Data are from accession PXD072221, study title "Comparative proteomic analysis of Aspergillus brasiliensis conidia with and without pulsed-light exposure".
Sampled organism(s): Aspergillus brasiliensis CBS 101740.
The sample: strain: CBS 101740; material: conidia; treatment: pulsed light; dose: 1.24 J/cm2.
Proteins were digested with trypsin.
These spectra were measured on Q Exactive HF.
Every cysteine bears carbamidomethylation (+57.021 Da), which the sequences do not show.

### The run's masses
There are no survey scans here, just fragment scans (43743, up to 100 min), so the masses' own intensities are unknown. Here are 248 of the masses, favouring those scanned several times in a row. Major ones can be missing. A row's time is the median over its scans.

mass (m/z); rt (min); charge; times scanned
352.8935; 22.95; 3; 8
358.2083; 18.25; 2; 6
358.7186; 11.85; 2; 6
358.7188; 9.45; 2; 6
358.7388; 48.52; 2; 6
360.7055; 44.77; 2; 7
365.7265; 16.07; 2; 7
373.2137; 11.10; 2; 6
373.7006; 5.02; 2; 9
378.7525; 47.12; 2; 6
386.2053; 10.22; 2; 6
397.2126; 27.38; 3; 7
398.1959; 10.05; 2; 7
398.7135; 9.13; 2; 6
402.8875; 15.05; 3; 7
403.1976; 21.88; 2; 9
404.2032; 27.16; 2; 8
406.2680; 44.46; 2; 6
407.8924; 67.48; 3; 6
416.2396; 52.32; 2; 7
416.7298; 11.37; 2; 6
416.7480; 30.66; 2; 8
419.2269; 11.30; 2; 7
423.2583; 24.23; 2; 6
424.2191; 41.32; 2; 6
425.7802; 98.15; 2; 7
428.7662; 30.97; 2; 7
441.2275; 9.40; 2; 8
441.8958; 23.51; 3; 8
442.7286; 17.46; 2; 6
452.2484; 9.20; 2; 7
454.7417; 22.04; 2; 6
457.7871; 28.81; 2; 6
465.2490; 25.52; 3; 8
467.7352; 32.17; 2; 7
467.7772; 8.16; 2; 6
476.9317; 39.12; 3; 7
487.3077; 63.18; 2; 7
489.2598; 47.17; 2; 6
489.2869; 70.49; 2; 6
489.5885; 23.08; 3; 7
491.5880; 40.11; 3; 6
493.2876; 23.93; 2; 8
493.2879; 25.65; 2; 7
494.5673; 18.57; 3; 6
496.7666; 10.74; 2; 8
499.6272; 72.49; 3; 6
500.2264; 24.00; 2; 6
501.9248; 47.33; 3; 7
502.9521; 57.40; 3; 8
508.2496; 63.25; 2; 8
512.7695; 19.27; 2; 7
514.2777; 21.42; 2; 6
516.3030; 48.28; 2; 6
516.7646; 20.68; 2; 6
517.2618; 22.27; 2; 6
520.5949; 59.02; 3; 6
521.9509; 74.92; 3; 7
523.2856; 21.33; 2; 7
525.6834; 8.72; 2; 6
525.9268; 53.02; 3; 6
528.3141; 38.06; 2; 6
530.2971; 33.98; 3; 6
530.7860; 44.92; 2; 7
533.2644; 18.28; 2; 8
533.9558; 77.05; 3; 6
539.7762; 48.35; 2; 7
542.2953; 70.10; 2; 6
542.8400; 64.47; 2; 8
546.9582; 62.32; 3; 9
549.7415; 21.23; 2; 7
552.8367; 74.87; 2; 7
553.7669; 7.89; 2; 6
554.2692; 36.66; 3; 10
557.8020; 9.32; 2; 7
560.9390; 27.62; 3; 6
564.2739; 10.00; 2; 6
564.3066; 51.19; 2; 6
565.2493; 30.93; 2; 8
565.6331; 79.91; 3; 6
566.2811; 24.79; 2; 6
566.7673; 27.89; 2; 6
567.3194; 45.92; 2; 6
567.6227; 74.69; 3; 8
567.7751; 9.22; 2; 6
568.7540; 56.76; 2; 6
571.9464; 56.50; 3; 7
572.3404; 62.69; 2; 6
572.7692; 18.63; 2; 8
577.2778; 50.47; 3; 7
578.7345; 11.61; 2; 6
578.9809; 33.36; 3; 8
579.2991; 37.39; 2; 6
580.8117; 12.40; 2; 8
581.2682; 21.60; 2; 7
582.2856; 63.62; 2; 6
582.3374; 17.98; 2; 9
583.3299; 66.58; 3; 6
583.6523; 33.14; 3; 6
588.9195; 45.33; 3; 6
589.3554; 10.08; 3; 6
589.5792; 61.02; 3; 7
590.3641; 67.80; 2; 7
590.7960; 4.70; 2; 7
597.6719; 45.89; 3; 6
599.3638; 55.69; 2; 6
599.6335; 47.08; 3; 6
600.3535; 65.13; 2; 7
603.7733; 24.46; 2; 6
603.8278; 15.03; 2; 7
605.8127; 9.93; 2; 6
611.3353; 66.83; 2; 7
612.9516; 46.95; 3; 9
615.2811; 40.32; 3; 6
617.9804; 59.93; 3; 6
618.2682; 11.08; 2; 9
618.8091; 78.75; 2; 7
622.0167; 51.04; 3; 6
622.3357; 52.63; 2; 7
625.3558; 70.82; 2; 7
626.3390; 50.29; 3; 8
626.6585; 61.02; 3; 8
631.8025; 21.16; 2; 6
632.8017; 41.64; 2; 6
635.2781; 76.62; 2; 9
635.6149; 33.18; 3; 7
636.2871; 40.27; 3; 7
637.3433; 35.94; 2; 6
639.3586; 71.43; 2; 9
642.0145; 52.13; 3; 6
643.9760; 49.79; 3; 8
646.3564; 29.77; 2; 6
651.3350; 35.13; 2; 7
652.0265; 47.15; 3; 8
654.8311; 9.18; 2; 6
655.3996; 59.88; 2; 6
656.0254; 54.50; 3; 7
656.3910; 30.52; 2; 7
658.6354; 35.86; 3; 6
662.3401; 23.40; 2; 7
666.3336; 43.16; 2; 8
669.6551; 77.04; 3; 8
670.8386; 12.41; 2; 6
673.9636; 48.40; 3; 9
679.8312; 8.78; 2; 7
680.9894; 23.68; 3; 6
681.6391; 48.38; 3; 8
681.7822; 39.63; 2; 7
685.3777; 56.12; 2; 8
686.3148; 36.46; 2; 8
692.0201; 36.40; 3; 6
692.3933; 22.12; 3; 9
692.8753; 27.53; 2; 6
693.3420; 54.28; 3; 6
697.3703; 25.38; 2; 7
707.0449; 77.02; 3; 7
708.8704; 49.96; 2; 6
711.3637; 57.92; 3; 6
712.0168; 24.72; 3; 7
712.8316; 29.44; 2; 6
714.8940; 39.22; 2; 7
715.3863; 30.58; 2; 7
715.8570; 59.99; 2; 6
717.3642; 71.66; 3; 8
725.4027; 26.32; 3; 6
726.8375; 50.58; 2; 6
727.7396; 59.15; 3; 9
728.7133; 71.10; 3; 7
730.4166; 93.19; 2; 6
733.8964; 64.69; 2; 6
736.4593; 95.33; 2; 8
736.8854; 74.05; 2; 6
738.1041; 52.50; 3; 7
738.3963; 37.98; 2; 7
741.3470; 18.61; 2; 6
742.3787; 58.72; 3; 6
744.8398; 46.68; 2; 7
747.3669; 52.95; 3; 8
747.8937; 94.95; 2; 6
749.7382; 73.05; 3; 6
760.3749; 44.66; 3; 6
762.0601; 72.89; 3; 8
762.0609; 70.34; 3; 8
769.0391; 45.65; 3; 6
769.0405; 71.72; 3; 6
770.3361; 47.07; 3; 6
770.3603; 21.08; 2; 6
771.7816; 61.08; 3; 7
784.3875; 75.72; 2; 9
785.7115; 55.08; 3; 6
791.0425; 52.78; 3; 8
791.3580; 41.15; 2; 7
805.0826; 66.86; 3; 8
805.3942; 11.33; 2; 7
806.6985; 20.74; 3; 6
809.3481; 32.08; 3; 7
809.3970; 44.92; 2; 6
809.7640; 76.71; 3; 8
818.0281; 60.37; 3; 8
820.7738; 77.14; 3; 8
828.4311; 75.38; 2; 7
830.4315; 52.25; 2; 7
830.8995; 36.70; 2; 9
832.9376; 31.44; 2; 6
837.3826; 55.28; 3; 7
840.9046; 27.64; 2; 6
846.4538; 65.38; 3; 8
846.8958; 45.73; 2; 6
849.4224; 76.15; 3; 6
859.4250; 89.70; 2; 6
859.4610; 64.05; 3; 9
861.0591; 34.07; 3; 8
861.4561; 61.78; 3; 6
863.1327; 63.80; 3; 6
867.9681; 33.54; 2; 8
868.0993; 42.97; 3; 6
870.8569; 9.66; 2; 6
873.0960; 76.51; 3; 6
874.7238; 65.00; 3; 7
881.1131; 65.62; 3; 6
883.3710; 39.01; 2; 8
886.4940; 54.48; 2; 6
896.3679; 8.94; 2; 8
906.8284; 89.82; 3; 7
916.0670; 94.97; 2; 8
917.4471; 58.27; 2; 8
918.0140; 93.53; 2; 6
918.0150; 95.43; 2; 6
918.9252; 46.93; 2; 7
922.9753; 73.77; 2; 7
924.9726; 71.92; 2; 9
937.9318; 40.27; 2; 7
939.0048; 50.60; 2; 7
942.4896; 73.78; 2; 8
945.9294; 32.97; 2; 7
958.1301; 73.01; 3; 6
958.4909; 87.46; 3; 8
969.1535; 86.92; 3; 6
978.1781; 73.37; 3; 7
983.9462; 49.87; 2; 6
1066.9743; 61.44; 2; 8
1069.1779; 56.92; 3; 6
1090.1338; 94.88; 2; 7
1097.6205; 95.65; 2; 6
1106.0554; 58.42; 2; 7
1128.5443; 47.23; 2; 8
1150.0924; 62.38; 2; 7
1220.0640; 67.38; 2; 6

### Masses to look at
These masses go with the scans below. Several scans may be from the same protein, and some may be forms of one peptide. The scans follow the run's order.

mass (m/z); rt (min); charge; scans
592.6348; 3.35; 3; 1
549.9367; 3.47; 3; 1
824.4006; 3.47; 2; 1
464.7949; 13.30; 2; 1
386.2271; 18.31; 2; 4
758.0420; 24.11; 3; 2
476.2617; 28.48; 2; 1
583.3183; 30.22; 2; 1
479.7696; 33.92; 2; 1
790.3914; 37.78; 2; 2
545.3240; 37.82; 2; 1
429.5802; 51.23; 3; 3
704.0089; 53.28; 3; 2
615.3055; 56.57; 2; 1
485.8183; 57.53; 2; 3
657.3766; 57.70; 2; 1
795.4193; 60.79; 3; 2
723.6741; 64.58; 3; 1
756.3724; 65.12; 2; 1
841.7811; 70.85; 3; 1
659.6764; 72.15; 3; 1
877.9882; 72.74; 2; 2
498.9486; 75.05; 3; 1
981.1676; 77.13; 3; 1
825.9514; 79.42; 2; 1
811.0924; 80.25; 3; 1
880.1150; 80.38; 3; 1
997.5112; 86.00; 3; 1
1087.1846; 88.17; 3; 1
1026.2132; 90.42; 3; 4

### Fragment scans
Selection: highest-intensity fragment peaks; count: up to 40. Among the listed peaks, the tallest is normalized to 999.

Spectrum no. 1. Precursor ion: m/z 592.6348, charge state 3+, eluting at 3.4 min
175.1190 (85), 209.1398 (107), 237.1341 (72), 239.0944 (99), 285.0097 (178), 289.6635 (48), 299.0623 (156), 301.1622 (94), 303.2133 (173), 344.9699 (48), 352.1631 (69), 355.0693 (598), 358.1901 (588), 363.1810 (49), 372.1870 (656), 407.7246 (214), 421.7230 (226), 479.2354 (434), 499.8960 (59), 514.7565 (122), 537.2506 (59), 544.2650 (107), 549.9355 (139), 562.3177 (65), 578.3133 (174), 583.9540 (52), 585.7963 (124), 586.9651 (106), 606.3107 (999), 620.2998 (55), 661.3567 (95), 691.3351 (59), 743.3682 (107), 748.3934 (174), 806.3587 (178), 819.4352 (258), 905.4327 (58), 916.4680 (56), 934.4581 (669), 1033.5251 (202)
Sequence: GSRPAHHVDASGSVDRK
Certainty: secure
Other contenders: none in contention
Protein: 40S ribosomal protein S19 (ASPBRDRAFT_129408, A0A1L9UFX8)
Peak assignments: int. HV-CO at 209.1398, int. HV at 237.1341, b3 at 301.1622, y2 at 303.2133, int. HVD at 352.1631, b7-H2O(2+) at 363.1810, b7(2+) at 372.1870, b8(2+) at 421.7230, b9(2+) at 479.2354, b10(2+) at 514.7565, a6 at 578.3133, y11(2+) at 585.7963, b6 at 606.3107, y6 at 661.3567, b7 at 743.3682, y7 at 748.3934, y8 at 819.4352, y9 at 934.4581, y10 at 1033.5251

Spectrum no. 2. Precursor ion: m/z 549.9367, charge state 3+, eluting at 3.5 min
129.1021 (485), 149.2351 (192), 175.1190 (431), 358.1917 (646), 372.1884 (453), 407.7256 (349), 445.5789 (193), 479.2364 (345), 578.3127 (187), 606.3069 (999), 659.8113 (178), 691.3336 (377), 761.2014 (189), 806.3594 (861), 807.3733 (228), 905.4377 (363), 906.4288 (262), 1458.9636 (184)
Relative to scan 1, this peptide measures about 128.09 Da lighter. Recurring here: scan 1's b6, b7(2+) and b9(2+). Moved by the same mass: that scan's y2 to 175.1190 (y1 here), y8 to 691.3336 (y7 here), y9 to 806.3594 (y8 here), y10 to 905.4377 (y9 here).
Sequence: GSRPAHHVDASGSVDR
Certainty: probable
Other contenders: none in contention
Protein: 40S ribosomal protein S19 (ASPBRDRAFT_129408, A0A1L9UFX8)
Peak assignments: y1 at 175.1190, b7(2+) at 372.1884, b9(2+) at 479.2364, a6 at 578.3127, b6 at 606.3069, y7 at 691.3336, y8 at 806.3594, y9 at 905.4377

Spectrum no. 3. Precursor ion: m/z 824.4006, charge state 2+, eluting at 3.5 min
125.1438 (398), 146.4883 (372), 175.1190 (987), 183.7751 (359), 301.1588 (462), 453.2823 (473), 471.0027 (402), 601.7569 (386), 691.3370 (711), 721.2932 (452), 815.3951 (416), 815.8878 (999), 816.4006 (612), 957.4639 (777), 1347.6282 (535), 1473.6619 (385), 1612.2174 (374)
Relative to scan 1, the neutral mass is about 128.10 Da lighter. The peaks in common include that scan's b3. Shifted by that mass: that scan's y2 to 175.1190 (y1 here), y8 to 691.3370 (y7 here).
Sequence: GSRPAHHVDASGSVDR
Certainty: uncertain
Other contenders: none in contention
Protein: 40S ribosomal protein S19 (ASPBRDRAFT_129408, A0A1L9UFX8), if the peptide is right
Peak assignments: y1 at 175.1190, b3 at 301.1588, y7 at 691.3370, p-H2O(2+) at 815.3951, p-NH3(2+) at 815.8878, b9 at 957.4639, y13 at 1347.6282, b15 at 1473.6619

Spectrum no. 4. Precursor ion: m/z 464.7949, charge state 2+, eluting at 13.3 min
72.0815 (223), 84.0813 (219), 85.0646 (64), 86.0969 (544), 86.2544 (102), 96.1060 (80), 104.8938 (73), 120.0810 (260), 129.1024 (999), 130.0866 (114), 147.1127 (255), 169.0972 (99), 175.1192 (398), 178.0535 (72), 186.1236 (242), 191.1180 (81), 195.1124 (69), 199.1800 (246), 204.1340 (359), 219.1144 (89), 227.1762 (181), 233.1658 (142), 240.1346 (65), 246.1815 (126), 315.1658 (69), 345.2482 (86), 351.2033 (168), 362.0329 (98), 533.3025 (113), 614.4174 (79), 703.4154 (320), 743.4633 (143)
Sequence: GKEGIVVVK
Certainty: secure
Other contenders: none in contention
Protein: Profilin (ASPBRDRAFT_36259, A0A1L9UZH6)
Peak assignments: V immonium at 72.0815, K-NH3 immonium at 84.0813, L/I immonium at 86.0969, y1-H2O at 129.1024, y1-NH3 at 130.0866, y1 at 147.1127, b2-NH3 at 169.0972, b2 at 186.1236, y2 at 246.1815, b3 at 315.1658, y3 at 345.2482, y6 at 614.4174, y7 at 743.4633

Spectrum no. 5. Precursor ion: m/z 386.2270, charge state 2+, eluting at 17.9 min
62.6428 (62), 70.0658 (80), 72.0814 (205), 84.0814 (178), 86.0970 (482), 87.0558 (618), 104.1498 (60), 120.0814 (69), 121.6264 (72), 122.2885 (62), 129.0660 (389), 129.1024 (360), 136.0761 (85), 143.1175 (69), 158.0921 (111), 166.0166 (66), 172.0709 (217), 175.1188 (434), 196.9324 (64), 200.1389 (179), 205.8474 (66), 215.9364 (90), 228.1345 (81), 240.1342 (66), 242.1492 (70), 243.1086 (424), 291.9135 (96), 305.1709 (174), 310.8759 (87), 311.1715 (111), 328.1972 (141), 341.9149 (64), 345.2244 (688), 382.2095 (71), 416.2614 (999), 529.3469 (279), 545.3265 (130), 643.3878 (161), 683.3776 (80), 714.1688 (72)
Sequence: AGNLAGIR
Certainty: secure
Other contenders: none in contention
Protein: Phosphotransferase (ASPBRDRAFT_37727, A0A1L9UUM8)
Peak assignments: L/I immonium at 86.0970, N immonium at 87.0558, b2 at 129.0660, y1-NH3 at 158.0921, int. GN at 172.0709, y1 at 175.1188, int. NL-CO at 200.1389, int. NL at 228.1345, int. LAG at 242.1492, b3 at 243.1086, y3-NH3 at 328.1972, y3 at 345.2244, y4 at 416.2614, y5 at 529.3469, y6 at 643.3878, y7-NH3 at 683.3776

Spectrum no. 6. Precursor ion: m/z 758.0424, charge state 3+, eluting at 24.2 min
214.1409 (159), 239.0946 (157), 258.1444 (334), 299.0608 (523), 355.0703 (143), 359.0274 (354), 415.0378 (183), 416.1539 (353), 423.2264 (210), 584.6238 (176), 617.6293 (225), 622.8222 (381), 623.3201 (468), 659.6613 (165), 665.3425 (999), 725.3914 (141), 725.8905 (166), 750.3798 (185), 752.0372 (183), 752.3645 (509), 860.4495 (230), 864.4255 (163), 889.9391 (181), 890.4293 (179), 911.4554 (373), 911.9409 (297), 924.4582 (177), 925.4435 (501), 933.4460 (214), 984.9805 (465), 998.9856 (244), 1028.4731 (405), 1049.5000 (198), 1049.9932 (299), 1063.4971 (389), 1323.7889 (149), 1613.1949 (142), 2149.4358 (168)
Sequence: YDHIIDRDSPRPGQQAFEK
Certainty: probable
Other contenders: none in contention
Protein: Phosphotransferase (ASPBRDRAFT_37727, A0A1L9UUM8)
Peak assignments: y2-H2O at 258.1444, b3 at 416.1539, y3 at 423.2264, y11(2+) at 622.8222, y11(2+) 13C at 623.3201, y17(3+) at 665.3425, y6 at 750.3798, p-H2O(3+) at 752.0372, p-NH3(3+) at 752.3645, b15(2+) at 889.9391, b16(2+) at 925.4435, b17(2+) at 998.9856, b8 at 1028.4731, b18(2+) at 1063.4971

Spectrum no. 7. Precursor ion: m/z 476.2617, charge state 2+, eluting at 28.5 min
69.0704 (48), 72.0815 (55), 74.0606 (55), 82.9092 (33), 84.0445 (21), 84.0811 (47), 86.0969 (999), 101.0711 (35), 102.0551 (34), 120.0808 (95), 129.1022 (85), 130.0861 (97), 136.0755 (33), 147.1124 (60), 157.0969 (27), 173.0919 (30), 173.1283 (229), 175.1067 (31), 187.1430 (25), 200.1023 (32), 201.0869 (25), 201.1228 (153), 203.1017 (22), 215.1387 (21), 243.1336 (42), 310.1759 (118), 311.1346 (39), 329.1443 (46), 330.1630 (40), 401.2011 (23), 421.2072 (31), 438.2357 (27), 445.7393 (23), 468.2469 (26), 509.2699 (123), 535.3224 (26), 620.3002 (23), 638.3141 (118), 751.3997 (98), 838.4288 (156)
Sequence: ISIEAQYK
Certainty: secure
Other contenders: none in contention
Protein: Uncharacterized protein (ASPBRDRAFT_52813, A0A1L9UTF4)
Peak assignments: E-H2O immonium at 84.0445, K-NH3 immonium at 84.0811, L/I immonium at 86.0969, Q immonium at 101.0711, E immonium at 102.0551, y1-H2O at 129.1022, y1-NH3 at 130.0861, Y immonium at 136.0755, y1 at 147.1124, int. EA-CO at 173.0919, a2 at 173.1283, int. AQ at 200.1023, int. EA at 201.0869, b2 at 201.1228, int. IE-CO at 215.1387, int. IE at 243.1336, y2 at 310.1759, int. EAQ-H2O at 311.1346, int. EAQ at 329.1443, int. SIE at 330.1630, int. SIEA at 401.2011, y3-NH3 at 421.2072, y3 at 438.2357, y4 at 509.2699, y5-H2O at 620.3002, y5 at 638.3141, y6 at 751.3997, y7 at 838.4288

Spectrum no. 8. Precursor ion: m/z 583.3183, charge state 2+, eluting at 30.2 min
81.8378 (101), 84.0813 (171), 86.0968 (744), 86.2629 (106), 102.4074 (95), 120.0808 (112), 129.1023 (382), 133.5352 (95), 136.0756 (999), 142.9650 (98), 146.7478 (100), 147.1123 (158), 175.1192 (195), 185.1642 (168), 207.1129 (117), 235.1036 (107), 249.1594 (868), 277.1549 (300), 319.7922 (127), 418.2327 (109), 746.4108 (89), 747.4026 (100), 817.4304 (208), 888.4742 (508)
Sequence: no reliable match

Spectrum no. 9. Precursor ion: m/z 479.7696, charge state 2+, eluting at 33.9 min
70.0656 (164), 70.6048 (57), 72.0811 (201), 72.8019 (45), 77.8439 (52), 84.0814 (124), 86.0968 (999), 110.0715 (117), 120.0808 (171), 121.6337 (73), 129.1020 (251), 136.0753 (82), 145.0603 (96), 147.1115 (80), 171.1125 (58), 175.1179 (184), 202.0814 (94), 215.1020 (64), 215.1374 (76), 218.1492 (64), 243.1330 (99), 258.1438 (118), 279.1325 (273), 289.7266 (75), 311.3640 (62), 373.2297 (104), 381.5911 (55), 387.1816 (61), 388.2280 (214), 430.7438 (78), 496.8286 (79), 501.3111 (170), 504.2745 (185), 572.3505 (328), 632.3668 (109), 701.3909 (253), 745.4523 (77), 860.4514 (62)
Sequence: SGLEAIAAAR
Certainty: secure
Other contenders: none in contention
Protein: Eukaryotic translation initiation factor 3 subunit F (ASPBRDRAFT_29199, A0A1L9URA3)
Peak assignments: L/I immonium at 86.0968, b2 at 145.0603, int. GL at 171.1125, y1 at 175.1179, int. LE-CO at 215.1374, int. LE at 243.1330, b3 at 258.1438, b4 at 387.1816, y4 at 388.2280, y5 at 501.3111, y6 at 572.3505, y7 at 701.3909

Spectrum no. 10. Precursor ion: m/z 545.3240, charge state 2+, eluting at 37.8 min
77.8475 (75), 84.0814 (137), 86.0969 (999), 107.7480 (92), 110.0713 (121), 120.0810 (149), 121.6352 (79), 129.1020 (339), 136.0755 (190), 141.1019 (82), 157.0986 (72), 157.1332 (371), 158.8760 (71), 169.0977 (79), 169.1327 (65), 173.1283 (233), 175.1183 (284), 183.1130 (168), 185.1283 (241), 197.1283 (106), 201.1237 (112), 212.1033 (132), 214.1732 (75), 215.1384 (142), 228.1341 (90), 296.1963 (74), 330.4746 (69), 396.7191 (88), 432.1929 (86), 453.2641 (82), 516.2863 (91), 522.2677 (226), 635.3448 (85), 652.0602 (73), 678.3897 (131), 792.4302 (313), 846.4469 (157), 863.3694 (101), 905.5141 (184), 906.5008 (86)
Sequence: ALLNEFVKR
Certainty: probable
Other contenders: none in contention
Protein: Succinate--CoA ligase [ADP-forming] subunit alpha, mitochondrial (ASPBRDRAFT_132758, A0A1L9UAY3)
Peak assignments: K-NH3 immonium at 84.0814, L/I immonium at 86.0969, F immonium at 120.0810, a2 at 157.1332, y1 at 175.1183, b2 at 185.1283, int. LN at 228.1341, y6(2+) at 396.7191, y7(2+) at 453.2641, y5 at 678.3897, y6 at 792.4302, y7 at 905.5141

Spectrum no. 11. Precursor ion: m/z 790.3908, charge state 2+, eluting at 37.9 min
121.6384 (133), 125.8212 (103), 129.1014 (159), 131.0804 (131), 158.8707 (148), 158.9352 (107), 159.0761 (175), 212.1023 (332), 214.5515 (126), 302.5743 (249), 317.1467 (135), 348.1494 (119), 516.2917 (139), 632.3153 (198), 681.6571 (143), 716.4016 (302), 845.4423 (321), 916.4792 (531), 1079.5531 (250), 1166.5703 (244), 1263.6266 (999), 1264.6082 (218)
Sequence: ASASPSYAETVNNLR
Certainty: secure
Other contenders: none in contention
Protein: Succinate--CoA ligase [ADP-forming] subunit alpha, mitochondrial (ASPBRDRAFT_132758, A0A1L9UAY3)
Peak assignments: a2 at 131.0804, b2 at 159.0761, b3-H2O at 212.1023, b4 at 317.1467, y4 at 516.2917, y11(2+) at 632.3153, y6 at 716.4016, y7 at 845.4423, y8 at 916.4792, y9 at 1079.5531, y10 at 1166.5703, y11 at 1263.6266

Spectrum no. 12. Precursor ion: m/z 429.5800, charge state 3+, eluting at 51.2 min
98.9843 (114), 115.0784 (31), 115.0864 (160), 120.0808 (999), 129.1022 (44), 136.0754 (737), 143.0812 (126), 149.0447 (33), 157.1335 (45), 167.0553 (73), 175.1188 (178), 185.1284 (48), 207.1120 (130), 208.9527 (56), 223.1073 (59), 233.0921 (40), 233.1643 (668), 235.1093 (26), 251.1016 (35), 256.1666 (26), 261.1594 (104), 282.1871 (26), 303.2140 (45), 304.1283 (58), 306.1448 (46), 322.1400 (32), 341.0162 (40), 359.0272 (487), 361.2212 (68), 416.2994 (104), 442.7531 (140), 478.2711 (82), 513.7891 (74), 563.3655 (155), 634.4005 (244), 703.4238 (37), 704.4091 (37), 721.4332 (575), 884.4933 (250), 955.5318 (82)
Sequence: FIAAYSAFLKR
Certainty: secure
Other contenders: none in contention
Protein: 40S ribosomal protein S19 (ASPBRDRAFT_129408, A0A1L9UFX8)
Peak assignments: int. AA-CO at 115.0864, F immonium at 120.0808, Y immonium at 136.0754, int. AA at 143.0812, int. IA-CO at 157.1335, y1 at 175.1188, int. IA at 185.1284, int. AY-CO at 207.1120, int. YS-CO at 223.1073, int. YS-H2O at 233.0921, a2 at 233.1643, int. AY at 235.1093, int. YS at 251.1016, int. IAA at 256.1666, b2 at 261.1594, y4(2+) at 282.1871, y2 at 303.2140, int. AYS-H2O at 304.1283, int. AAY at 306.1448, int. AYS at 322.1400, y6(2+) at 361.2212, y3 at 416.2994, y7(2+) at 442.7531, y8(2+) at 478.2711, y9(2+) at 513.7891, y4 at 563.3655, y5 at 634.4005, y6-H2O at 703.4238, y6-NH3 at 704.4091, y6 at 721.4332, y7 at 884.4933, y8 at 955.5318

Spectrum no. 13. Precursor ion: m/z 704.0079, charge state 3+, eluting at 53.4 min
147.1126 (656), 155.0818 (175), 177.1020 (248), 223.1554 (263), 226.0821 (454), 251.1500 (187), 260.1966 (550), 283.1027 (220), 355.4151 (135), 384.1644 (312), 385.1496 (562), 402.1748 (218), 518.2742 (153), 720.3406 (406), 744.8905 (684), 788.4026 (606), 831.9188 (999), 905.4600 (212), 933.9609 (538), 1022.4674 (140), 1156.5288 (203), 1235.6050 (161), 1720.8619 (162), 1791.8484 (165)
Sequence: ENGFSSPRPFASISDEELK
Certainty: secure
Other contenders: none in contention
Protein: D-lactate dehydratase (ASPBRDRAFT_27499, A0A1L9US62)
Peak assignments: y1 at 147.1126, b2-H2O at 226.0821, y2 at 260.1966, b3-H2O at 283.1027, y4 at 518.2742, y6 at 720.3406, y13(2+) at 744.8905, y14(2+) at 788.4026, y15(2+) at 831.9188, y16(2+) at 905.4600, y17(2+) at 933.9609, y11 at 1235.6050

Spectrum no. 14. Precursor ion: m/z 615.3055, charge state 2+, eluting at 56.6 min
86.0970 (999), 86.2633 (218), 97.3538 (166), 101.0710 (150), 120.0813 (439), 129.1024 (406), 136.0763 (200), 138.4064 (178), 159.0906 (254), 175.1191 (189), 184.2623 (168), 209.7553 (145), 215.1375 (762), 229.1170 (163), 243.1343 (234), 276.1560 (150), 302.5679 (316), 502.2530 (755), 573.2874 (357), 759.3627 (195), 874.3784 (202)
Sequence: EILDWAPEEK
Certainty: secure
Other contenders: none in contention
Protein: Phosphotransferase (ASPBRDRAFT_37727, A0A1L9UUM8)
Peak assignments: L/I immonium at 86.0970, y1-H2O at 129.1024, W immonium at 159.0906, a2 at 215.1375, int. LD at 229.1170, b2 at 243.1343, y2 at 276.1560, y4 at 502.2530, y5 at 573.2874, y6 at 759.3627, y7 at 874.3784

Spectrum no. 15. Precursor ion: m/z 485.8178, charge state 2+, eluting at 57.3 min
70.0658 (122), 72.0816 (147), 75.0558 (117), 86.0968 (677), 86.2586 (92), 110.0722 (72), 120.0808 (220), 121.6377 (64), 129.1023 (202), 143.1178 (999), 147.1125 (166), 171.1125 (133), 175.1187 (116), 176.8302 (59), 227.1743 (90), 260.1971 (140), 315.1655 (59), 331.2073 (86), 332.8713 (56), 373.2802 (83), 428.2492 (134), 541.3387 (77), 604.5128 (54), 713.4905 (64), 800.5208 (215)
Sequence: GISGGILILK
Certainty: secure
Other contenders: none in contention
Protein: Dihydroxyacetone kinase (ASPBRDRAFT_113100, A0A1L9V059)
Peak assignments: L/I immonium at 86.0968, y1-H2O at 129.1023, a2 at 143.1178, y1 at 147.1125, b2 at 171.1125, int. IL at 227.1743, y2 at 260.1971, b4 at 315.1655, y3 at 373.2802, y7 at 713.4905, y8 at 800.5208

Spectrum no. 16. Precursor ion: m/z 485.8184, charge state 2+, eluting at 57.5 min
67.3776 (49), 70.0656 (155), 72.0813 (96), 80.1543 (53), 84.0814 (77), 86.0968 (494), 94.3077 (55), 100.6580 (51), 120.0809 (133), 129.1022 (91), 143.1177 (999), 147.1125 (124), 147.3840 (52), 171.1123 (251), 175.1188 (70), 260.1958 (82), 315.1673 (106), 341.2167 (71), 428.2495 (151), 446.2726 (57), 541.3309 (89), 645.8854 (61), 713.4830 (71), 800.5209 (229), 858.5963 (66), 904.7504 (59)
Same precursor as scan 15 and at about the same time. The peaks in common include that scan's b2, b4, y1, y2, y7 and y8.
Sequence: GISGGILILK
Certainty: secure
Other contenders: none in contention
Protein: Dihydroxyacetone kinase (ASPBRDRAFT_113100, A0A1L9V059)
Peak assignments: K-NH3 immonium at 84.0814, L/I immonium at 86.0968, y1-H2O at 129.1022, a2 at 143.1177, y1 at 147.1125, b2 at 171.1123, y2 at 260.1958, b4 at 315.1673, int. GGIL at 341.2167, y7 at 713.4830, y8 at 800.5209

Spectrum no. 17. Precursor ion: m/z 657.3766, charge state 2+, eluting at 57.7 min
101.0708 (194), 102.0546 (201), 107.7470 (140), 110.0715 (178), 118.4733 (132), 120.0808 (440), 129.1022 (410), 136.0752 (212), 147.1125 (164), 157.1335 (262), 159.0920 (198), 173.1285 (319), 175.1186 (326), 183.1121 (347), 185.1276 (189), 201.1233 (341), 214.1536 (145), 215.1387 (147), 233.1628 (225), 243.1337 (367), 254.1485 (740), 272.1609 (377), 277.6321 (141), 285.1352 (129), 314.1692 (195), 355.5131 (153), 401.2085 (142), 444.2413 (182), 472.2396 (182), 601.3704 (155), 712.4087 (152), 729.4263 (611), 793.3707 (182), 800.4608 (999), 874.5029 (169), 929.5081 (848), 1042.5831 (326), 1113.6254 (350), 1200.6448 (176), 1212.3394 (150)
Sequence: ISALEAAGVVVER
Certainty: secure
Other contenders: none in contention
Protein: Succinate--CoA ligase [ADP-forming] subunit alpha, mitochondrial (ASPBRDRAFT_132758, A0A1L9UAY3)
Peak assignments: E immonium at 102.0546, int. AL-CO at 157.1335, a2 at 173.1285, y1 at 175.1186, b2-H2O at 183.1121, int. AL at 185.1276, b2 at 201.1233, int. LE-CO at 215.1387, int. LE at 243.1337, b3-H2O at 254.1485, b3 at 272.1609, int. ALE at 314.1692, y5 at 601.3704, y7 at 729.4263, y8 at 800.4608, y9 at 929.5081, y10 at 1042.5831, y11 at 1113.6254, y12 at 1200.6448

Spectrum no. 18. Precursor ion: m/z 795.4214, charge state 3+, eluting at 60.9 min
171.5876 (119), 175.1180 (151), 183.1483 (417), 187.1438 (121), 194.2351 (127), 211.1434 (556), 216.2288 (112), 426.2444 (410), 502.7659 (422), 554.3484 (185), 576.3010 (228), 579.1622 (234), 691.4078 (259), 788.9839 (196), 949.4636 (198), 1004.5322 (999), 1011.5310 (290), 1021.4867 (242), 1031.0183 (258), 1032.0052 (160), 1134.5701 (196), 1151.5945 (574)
Sequence: IPIYFSQGDLVFPTDHKGPPR
Certainty: secure
Other contenders: none in contention
Protein: Uncharacterized protein (ASPBRDRAFT_52813, A0A1L9UTF4)
Peak assignments: y1 at 175.1180, a2 at 183.1483, b2 at 211.1434, y4 at 426.2444, y9(2+) at 502.7659, y5 at 554.3484, y10(2+) at 576.3010, y6 at 691.4078, y17(2+) at 949.4636, y9 at 1004.5322, b9 at 1021.4867, y18(2+) at 1031.0183, b10 at 1134.5701, y10 at 1151.5945

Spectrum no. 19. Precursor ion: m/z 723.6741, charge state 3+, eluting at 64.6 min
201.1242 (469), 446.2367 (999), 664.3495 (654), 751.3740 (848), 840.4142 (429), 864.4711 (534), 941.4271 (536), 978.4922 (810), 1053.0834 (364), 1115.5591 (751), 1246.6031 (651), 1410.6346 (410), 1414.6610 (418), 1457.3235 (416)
Sequence: SSISDAAQYMHNLSFAPSSR
Certainty: probable
Other contenders: none in contention
Protein: Uncharacterized protein (ASPBRDRAFT_52813, A0A1L9UTF4)
Peak assignments: int. SI at 201.1242, y4 at 446.2367, y6 at 664.3495, y7 at 751.3740, y15(2+) at 840.4142, y8 at 864.4711, y17(2+) at 941.4271, y9 at 978.4922, y10 at 1115.5591, y11 at 1246.6031

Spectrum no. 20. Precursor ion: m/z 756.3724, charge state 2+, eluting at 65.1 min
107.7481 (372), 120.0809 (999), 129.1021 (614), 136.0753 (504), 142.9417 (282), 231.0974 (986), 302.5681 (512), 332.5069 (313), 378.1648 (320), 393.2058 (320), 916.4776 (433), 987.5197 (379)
Sequence: TEFFAINDDVGVGK
Certainty: probable
Other contenders: none in contention
Protein: Dihydroxyacetone kinase (ASPBRDRAFT_113100, A0A1L9V059)
Peak assignments: F immonium at 120.0809, y1-H2O at 129.1021, b2 at 231.0974, b3 at 378.1648, y9 at 916.4776, y10 at 987.5197

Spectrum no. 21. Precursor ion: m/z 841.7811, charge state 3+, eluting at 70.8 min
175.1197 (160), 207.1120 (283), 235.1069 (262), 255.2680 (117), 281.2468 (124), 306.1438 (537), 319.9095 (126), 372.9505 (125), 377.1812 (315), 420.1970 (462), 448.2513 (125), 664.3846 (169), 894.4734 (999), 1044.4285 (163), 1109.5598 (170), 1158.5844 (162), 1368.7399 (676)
Sequence: SFAAVFIPGGHAPLVDLGGDKELGR
Certainty: probable
Other contenders: none in contention
Protein: D-lactate dehydratase (ASPBRDRAFT_27499, A0A1L9US62)
Peak assignments: y1 at 175.1197, a2 at 207.1120, b2 at 235.1069, b3 at 306.1438, b4 at 377.1812, int. PGGHA at 420.1970, y18(2+) at 894.4734, y13 at 1368.7399

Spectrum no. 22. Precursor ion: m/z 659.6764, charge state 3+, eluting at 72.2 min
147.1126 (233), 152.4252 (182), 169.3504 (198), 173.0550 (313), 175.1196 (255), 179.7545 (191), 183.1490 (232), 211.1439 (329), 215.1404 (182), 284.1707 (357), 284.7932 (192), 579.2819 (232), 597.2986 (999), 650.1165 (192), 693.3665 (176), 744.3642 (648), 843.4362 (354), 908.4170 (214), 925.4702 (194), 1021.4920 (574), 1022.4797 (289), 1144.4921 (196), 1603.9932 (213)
Compared with scan 18, this peptide measures about 407.24 Da lighter. Shared peaks include scan 18's b2 and b9. Shifted by that mass: scan 18's y5 to 147.1126 (y1 here), y6 to 284.1707 (y2 here), y9 to 597.2986 (y5 here), y10 to 744.3642 (y6 here).
Sequence: IPIYFSQGDLVFPTDHK
Certainty: probable
Other contenders: none in contention
Protein: Uncharacterized protein (ASPBRDRAFT_52813, A0A1L9UTF4)
Peak assignments: y1 at 147.1126, int. GD at 173.0550, a2 at 183.1490, b2 at 211.1439, y2 at 284.1707, y5-H2O at 579.2819, y5 at 597.2986, y6 at 744.3642, y7 at 843.4362, b9 at 1021.4920

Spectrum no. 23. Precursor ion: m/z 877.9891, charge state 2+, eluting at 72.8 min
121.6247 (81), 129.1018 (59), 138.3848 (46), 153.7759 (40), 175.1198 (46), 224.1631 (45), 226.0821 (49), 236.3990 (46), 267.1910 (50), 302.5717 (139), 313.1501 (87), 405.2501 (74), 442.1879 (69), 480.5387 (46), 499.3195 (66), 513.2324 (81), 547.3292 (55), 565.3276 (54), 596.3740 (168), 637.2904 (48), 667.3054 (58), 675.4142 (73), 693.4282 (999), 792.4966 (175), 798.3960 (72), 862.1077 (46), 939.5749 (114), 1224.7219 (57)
Sequence: ETGATATALFVPPPLAAK
Certainty: probable
Other contenders: none in contention
Protein: Succinate--CoA ligase [ADP-forming] subunit alpha, mitochondrial (ASPBRDRAFT_132758, A0A1L9UAY3)
Peak assignments: y1-H2O at 129.1018, int. PPPL at 405.2501, b5-H2O at 442.1879, y5 at 499.3195, b6-H2O at 513.2324, y6 at 596.3740, y7 at 693.4282, y8 at 792.4966, b9-H2O at 798.3960, y9 at 939.5749, y12 at 1224.7219

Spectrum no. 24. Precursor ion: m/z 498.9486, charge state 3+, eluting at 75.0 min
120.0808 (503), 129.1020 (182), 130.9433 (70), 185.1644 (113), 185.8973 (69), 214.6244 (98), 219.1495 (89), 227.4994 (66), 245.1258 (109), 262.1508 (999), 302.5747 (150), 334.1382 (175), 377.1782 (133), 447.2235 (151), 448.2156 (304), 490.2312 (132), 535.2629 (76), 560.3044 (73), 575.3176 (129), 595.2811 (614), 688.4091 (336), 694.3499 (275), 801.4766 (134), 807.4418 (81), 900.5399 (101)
Sequence: IKFDAILVFADSR
Certainty: secure
Other contenders: none in contention
Protein: Uncharacterized protein (ASPBRDRAFT_52813, A0A1L9UTF4)
Peak assignments: F immonium at 120.0808, y2-NH3 at 245.1258, y2 at 262.1508, int. FDA at 334.1382, y3 at 377.1782, int. FDAI at 447.2235, y4 at 448.2156, b5 at 575.3176, y5 at 595.2811, b6 at 688.4091, y6 at 694.3499, b7 at 801.4766, y7 at 807.4418, b8 at 900.5399

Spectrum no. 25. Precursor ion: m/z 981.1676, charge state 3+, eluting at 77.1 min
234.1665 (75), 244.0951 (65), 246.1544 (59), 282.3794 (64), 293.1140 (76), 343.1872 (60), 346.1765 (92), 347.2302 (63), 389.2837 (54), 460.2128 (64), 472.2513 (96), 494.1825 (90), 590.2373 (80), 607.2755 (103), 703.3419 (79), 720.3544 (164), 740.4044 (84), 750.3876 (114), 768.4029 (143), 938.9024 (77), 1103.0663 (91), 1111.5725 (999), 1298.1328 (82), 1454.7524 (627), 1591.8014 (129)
Sequence: LSYENIPTVVFSHPEVGTVGLTEPEAR
Certainty: uncertain
Other contenders: none in contention
Protein: Glutathione reductase (ASPBRDRAFT_33102, A0A1L9U9Z1), if the peptide is right
Peak assignments: y2 at 246.1544, int. YE at 293.1140, b3-H2O at 346.1765, y4 at 472.2513, b5-NH3 at 590.2373, b5 at 607.2755, b6 at 720.3544, y21-NH3(2+) at 1103.0663, y21(2+) at 1111.5725, y14 at 1454.7524, y15 at 1591.8014

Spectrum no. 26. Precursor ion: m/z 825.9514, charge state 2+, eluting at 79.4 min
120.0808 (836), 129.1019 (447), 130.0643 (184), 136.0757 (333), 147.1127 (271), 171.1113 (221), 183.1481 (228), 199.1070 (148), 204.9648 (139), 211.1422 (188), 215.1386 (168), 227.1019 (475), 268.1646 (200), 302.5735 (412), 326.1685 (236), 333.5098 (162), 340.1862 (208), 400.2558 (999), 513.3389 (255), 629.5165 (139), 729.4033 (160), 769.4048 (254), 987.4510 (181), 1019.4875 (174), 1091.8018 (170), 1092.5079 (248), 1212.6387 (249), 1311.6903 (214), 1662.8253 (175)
Sequence: LPEVEDLNLDIPGVK
Certainty: secure
Other contenders: none in contention
Protein: Glutathione reductase (ASPBRDRAFT_33102, A0A1L9U9Z1)
Peak assignments: y1-H2O at 129.1019, y1 at 147.1127, a2 at 183.1481, b2 at 211.1422, int. IPG at 268.1646, int. PEV at 326.1685, b3 at 340.1862, y4 at 400.2558, y5 at 513.3389, y14(2+) at 769.4048, y11 at 1212.6387, y12 at 1311.6903

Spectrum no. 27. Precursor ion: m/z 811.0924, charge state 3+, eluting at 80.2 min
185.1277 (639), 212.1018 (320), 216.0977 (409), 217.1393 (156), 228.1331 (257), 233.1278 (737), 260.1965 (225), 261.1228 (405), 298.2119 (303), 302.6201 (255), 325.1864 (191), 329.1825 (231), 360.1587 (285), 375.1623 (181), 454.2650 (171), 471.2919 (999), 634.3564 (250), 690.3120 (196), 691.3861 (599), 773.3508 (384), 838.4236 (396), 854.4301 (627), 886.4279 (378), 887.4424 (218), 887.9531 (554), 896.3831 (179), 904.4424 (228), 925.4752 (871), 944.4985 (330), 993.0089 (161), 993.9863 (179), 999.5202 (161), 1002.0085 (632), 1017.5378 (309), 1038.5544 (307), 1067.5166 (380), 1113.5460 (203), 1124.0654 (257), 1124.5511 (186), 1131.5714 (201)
Sequence: LALMDLVENRPGLIFNGQDTSK
Certainty: probable
Other contenders: none in contention
Protein: Phosphotransferase (ASPBRDRAFT_37727, A0A1L9UUM8)
Peak assignments: b2 at 185.1277, b3 at 298.2119, int. LMD at 360.1587, y15(2+) at 838.4236, y16(2+) at 887.9531, y17(2+) at 944.4985, y18-H2O(2+) at 993.0089, b9 at 999.5202, y18(2+) at 1002.0085, y19(2+) at 1067.5166, y20(2+) at 1124.0654

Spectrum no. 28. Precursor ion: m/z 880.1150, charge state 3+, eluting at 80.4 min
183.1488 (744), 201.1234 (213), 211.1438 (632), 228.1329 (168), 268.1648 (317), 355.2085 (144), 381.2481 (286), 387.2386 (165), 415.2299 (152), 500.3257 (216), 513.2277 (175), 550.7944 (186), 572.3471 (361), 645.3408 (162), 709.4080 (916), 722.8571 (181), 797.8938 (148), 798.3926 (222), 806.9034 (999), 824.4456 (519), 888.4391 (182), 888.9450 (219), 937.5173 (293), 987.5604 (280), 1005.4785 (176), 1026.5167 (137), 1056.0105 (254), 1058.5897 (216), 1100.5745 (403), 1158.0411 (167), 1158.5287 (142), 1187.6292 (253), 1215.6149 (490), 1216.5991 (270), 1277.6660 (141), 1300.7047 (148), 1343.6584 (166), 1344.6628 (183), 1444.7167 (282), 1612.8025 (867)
Sequence: LPLGFTFSYPATQDYIDHGVLQR
Certainty: secure
Other contenders: none in contention
Protein: Phosphotransferase (ASPBRDRAFT_37727, A0A1L9UUM8)
Peak assignments: a2 at 183.1488, b2 at 211.1438, int. PLG at 268.1648, y6(2+) at 355.2085, b4 at 381.2481, int. PLGF at 415.2299, int. PATQD at 513.2277, y9(2+) at 550.7944, y5 at 572.3471, y6 at 709.4080, y12(2+) at 722.8571, y14-H2O(2+) at 797.8938, y14-NH3(2+) at 798.3926, y14(2+) at 806.9034, y7 at 824.4456, y15(2+) at 888.4391, y15(2+) 13C at 888.9450, y8 at 937.5173, y17(2+) at 1005.4785, b9 at 1026.5167, y18(2+) at 1056.0105, y9 at 1100.5745, y20(2+) at 1158.0411, y10 at 1215.6149, b12-H2O at 1277.6660, y11 at 1343.6584, y11 13C at 1344.6628, y12 at 1444.7167, y14 at 1612.8025

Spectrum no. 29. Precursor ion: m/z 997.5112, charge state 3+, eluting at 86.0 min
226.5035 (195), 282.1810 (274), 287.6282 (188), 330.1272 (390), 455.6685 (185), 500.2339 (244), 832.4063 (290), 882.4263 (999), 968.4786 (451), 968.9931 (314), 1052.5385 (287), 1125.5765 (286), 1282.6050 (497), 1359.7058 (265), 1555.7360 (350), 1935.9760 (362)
Sequence: GIEEAIEAEIPLAVCITEGIPQHDMVR
Certainty: uncertain
Other contenders: none in contention
Protein: Succinate--CoA ligase [ADP-forming] subunit alpha, mitochondrial (ASPBRDRAFT_132758, A0A1L9UAY3), if the peptide is right
Peak assignments: int. PLA at 282.1810, int. EEA at 330.1272, b5 at 500.2339, y7 at 882.4263, y17(2+) at 968.4786, y9 at 1052.5385, y11 at 1282.6050, y13 at 1555.7360, y17 at 1935.9760

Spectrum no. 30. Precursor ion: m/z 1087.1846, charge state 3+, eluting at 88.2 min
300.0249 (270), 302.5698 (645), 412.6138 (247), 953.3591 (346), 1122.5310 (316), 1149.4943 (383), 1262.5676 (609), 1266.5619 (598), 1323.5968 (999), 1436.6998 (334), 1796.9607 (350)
Sequence: IFLEDEETDGIIM(+15.99)IGEIGGSAEEDAAEFLK as its M+2 isotope
Certainty: uncertain
Other contenders: none in contention
Protein: Succinate--CoA ligase [ADP-forming] subunit alpha, mitochondrial (ASPBRDRAFT_132758, A0A1L9UAY3), if the peptide is right
Peak assignments: y10 at 1122.5310, b10 at 1149.4943, b11 at 1262.5676, y12 at 1266.5619, y13 at 1323.5968, y14 at 1436.6998

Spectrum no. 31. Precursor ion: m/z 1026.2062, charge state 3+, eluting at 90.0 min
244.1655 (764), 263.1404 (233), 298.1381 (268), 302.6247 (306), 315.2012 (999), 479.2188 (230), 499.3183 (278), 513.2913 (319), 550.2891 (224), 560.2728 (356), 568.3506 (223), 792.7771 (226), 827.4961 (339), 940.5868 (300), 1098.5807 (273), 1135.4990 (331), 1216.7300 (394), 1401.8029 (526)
Sequence: YVESVIDEEAPASTALGQYLLNTLALAPK
Certainty: probable
Other contenders: none in contention
Protein: Eukaryotic translation initiation factor 3 subunit F (ASPBRDRAFT_29199, A0A1L9URA3)
Peak assignments: y2 at 244.1655, b2 at 263.1404, int. EAP at 298.1381, y3 at 315.2012, b4 at 479.2188, y5 at 499.3183, b5-H2O at 560.2728, y8 at 827.4961, y9 at 940.5868, b10 at 1135.4990, y11 at 1216.7300, y13 at 1401.8029

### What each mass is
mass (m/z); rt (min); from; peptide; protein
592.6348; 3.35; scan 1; GSRPAHHVDASGSVDRK; 40S ribosomal protein S19 (A0A1L9UFX8)
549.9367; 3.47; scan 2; GSRPAHHVDASGSVDR; 40S ribosomal protein S19 (A0A1L9UFX8)
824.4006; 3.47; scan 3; GSRPAHHVDASGSVDR (uncertain); 40S ribosomal protein S19 (A0A1L9UFX8), if the peptide is right
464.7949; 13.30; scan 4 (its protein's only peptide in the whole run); GKEGIVVVK; Profilin (A0A1L9UZH6) (rests on one peptide)
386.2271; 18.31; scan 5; AGNLAGIR; Phosphotransferase (A0A1L9UUM8)
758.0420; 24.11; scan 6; YDHIIDRDSPRPGQQAFEK; Phosphotransferase (A0A1L9UUM8)
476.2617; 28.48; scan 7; ISIEAQYK; Uncharacterized protein (A0A1L9UTF4)
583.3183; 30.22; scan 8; unknown; -
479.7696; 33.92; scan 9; SGLEAIAAAR; Eukaryotic translation initiation factor 3 subunit F (A0A1L9URA3)
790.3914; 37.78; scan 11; ASASPSYAETVNNLR; Succinate--CoA ligase [ADP-forming] subunit alpha, mitochondrial (A0A1L9UAY3)
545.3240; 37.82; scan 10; ALLNEFVKR; Succinate--CoA ligase [ADP-forming] subunit alpha, mitochondrial (A0A1L9UAY3)
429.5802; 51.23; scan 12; FIAAYSAFLKR; 40S ribosomal protein S19 (A0A1L9UFX8)
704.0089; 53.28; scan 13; ENGFSSPRPFASISDEELK; D-lactate dehydratase (A0A1L9US62)
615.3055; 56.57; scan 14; EILDWAPEEK; Phosphotransferase (A0A1L9UUM8)
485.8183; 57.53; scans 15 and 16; GISGGILILK; Dihydroxyacetone kinase (A0A1L9V059)
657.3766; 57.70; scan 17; ISALEAAGVVVER; Succinate--CoA ligase [ADP-forming] subunit alpha, mitochondrial (A0A1L9UAY3)
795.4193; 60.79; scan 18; IPIYFSQGDLVFPTDHKGPPR; Uncharacterized protein (A0A1L9UTF4)
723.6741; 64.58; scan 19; SSISDAAQYMHNLSFAPSSR; Uncharacterized protein (A0A1L9UTF4)
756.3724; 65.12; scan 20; TEFFAINDDVGVGK; Dihydroxyacetone kinase (A0A1L9V059)
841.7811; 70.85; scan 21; SFAAVFIPGGHAPLVDLGGDKELGR; D-lactate dehydratase (A0A1L9US62)
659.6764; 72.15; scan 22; IPIYFSQGDLVFPTDHK; Uncharacterized protein (A0A1L9UTF4)
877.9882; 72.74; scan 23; ETGATATALFVPPPLAAK; Succinate--CoA ligase [ADP-forming] subunit alpha, mitochondrial (A0A1L9UAY3)
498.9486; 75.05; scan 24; IKFDAILVFADSR; Uncharacterized protein (A0A1L9UTF4)
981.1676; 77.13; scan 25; LSYENIPTVVFSHPEVGTVGLTEPEAR (uncertain); Glutathione reductase (A0A1L9U9Z1), if the peptide is right
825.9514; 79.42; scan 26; LPEVEDLNLDIPGVK; Glutathione reductase (A0A1L9U9Z1)
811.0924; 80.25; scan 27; LALMDLVENRPGLIFNGQDTSK; Phosphotransferase (A0A1L9UUM8)
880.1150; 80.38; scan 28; LPLGFTFSYPATQDYIDHGVLQR; Phosphotransferase (A0A1L9UUM8)
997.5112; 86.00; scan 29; GIEEAIEAEIPLAVCITEGIPQHDMVR (uncertain); Succinate--CoA ligase [ADP-forming] subunit alpha, mitochondrial (A0A1L9UAY3), if the peptide is right
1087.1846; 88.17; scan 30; IFLEDEETDGIIM(+15.99)IGEIGGSAEEDAAEFLK as its M+2 isotope (uncertain); Succinate--CoA ligase [ADP-forming] subunit alpha, mitochondrial (A0A1L9UAY3), if the peptide is right
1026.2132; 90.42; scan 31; YVESVIDEEAPASTALGQYLLNTLALAPK; Eukaryotic translation initiation factor 3 subunit F (A0A1L9URA3)

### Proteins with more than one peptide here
- Scans 1, 2 and 12: 3 peptides of 40S ribosomal protein S19 (ASPBRDRAFT_129408, A0A1L9UFX8). These scans cover residues 14-24 and 86-102 of its 147 residues. Scan 3 may belong here too.
- Scans 5, 6, 14, 27 and 28: 5 peptides of Phosphotransferase (ASPBRDRAFT_37727, A0A1L9UUM8). These scans cover residues 151-173, 282-300, 313-334, 436-445 and 474-481 of its 490 residues.
- Scans 7, 18, 19, 22 and 24: 5 peptides of Uncharacterized protein (ASPBRDRAFT_52813, A0A1L9UTF4). These scans cover residues 50-69, 268-280, 312-332 and 340-347 of its 476 residues.
- Scans 9 and 31: 2 peptides of Eukaryotic translation initiation factor 3 subunit F (ASPBRDRAFT_29199, A0A1L9URA3). These scans cover residues 193-202 and 235-263 of its 346 residues.
- Scans 10, 11, 17 and 23: 4 peptides of Succinate--CoA ligase [ADP-forming] subunit alpha, mitochondrial (ASPBRDRAFT_132758, A0A1L9UAY3). These scans cover residues 25-39, 98-115, 301-313 and 321-329 of its 332 residues. Scans 29 and 30 may belong here too.
- Scans 13 and 21: 2 peptides of D-lactate dehydratase (ASPBRDRAFT_27499, A0A1L9US62). These scans cover residues 93-136 of its 304 residues.
- Scans 15, 16 and 20: 2 peptides of Dihydroxyacetone kinase (ASPBRDRAFT_113100, A0A1L9V059). These scans cover residues 153-166 and 176-185 of its 611 residues.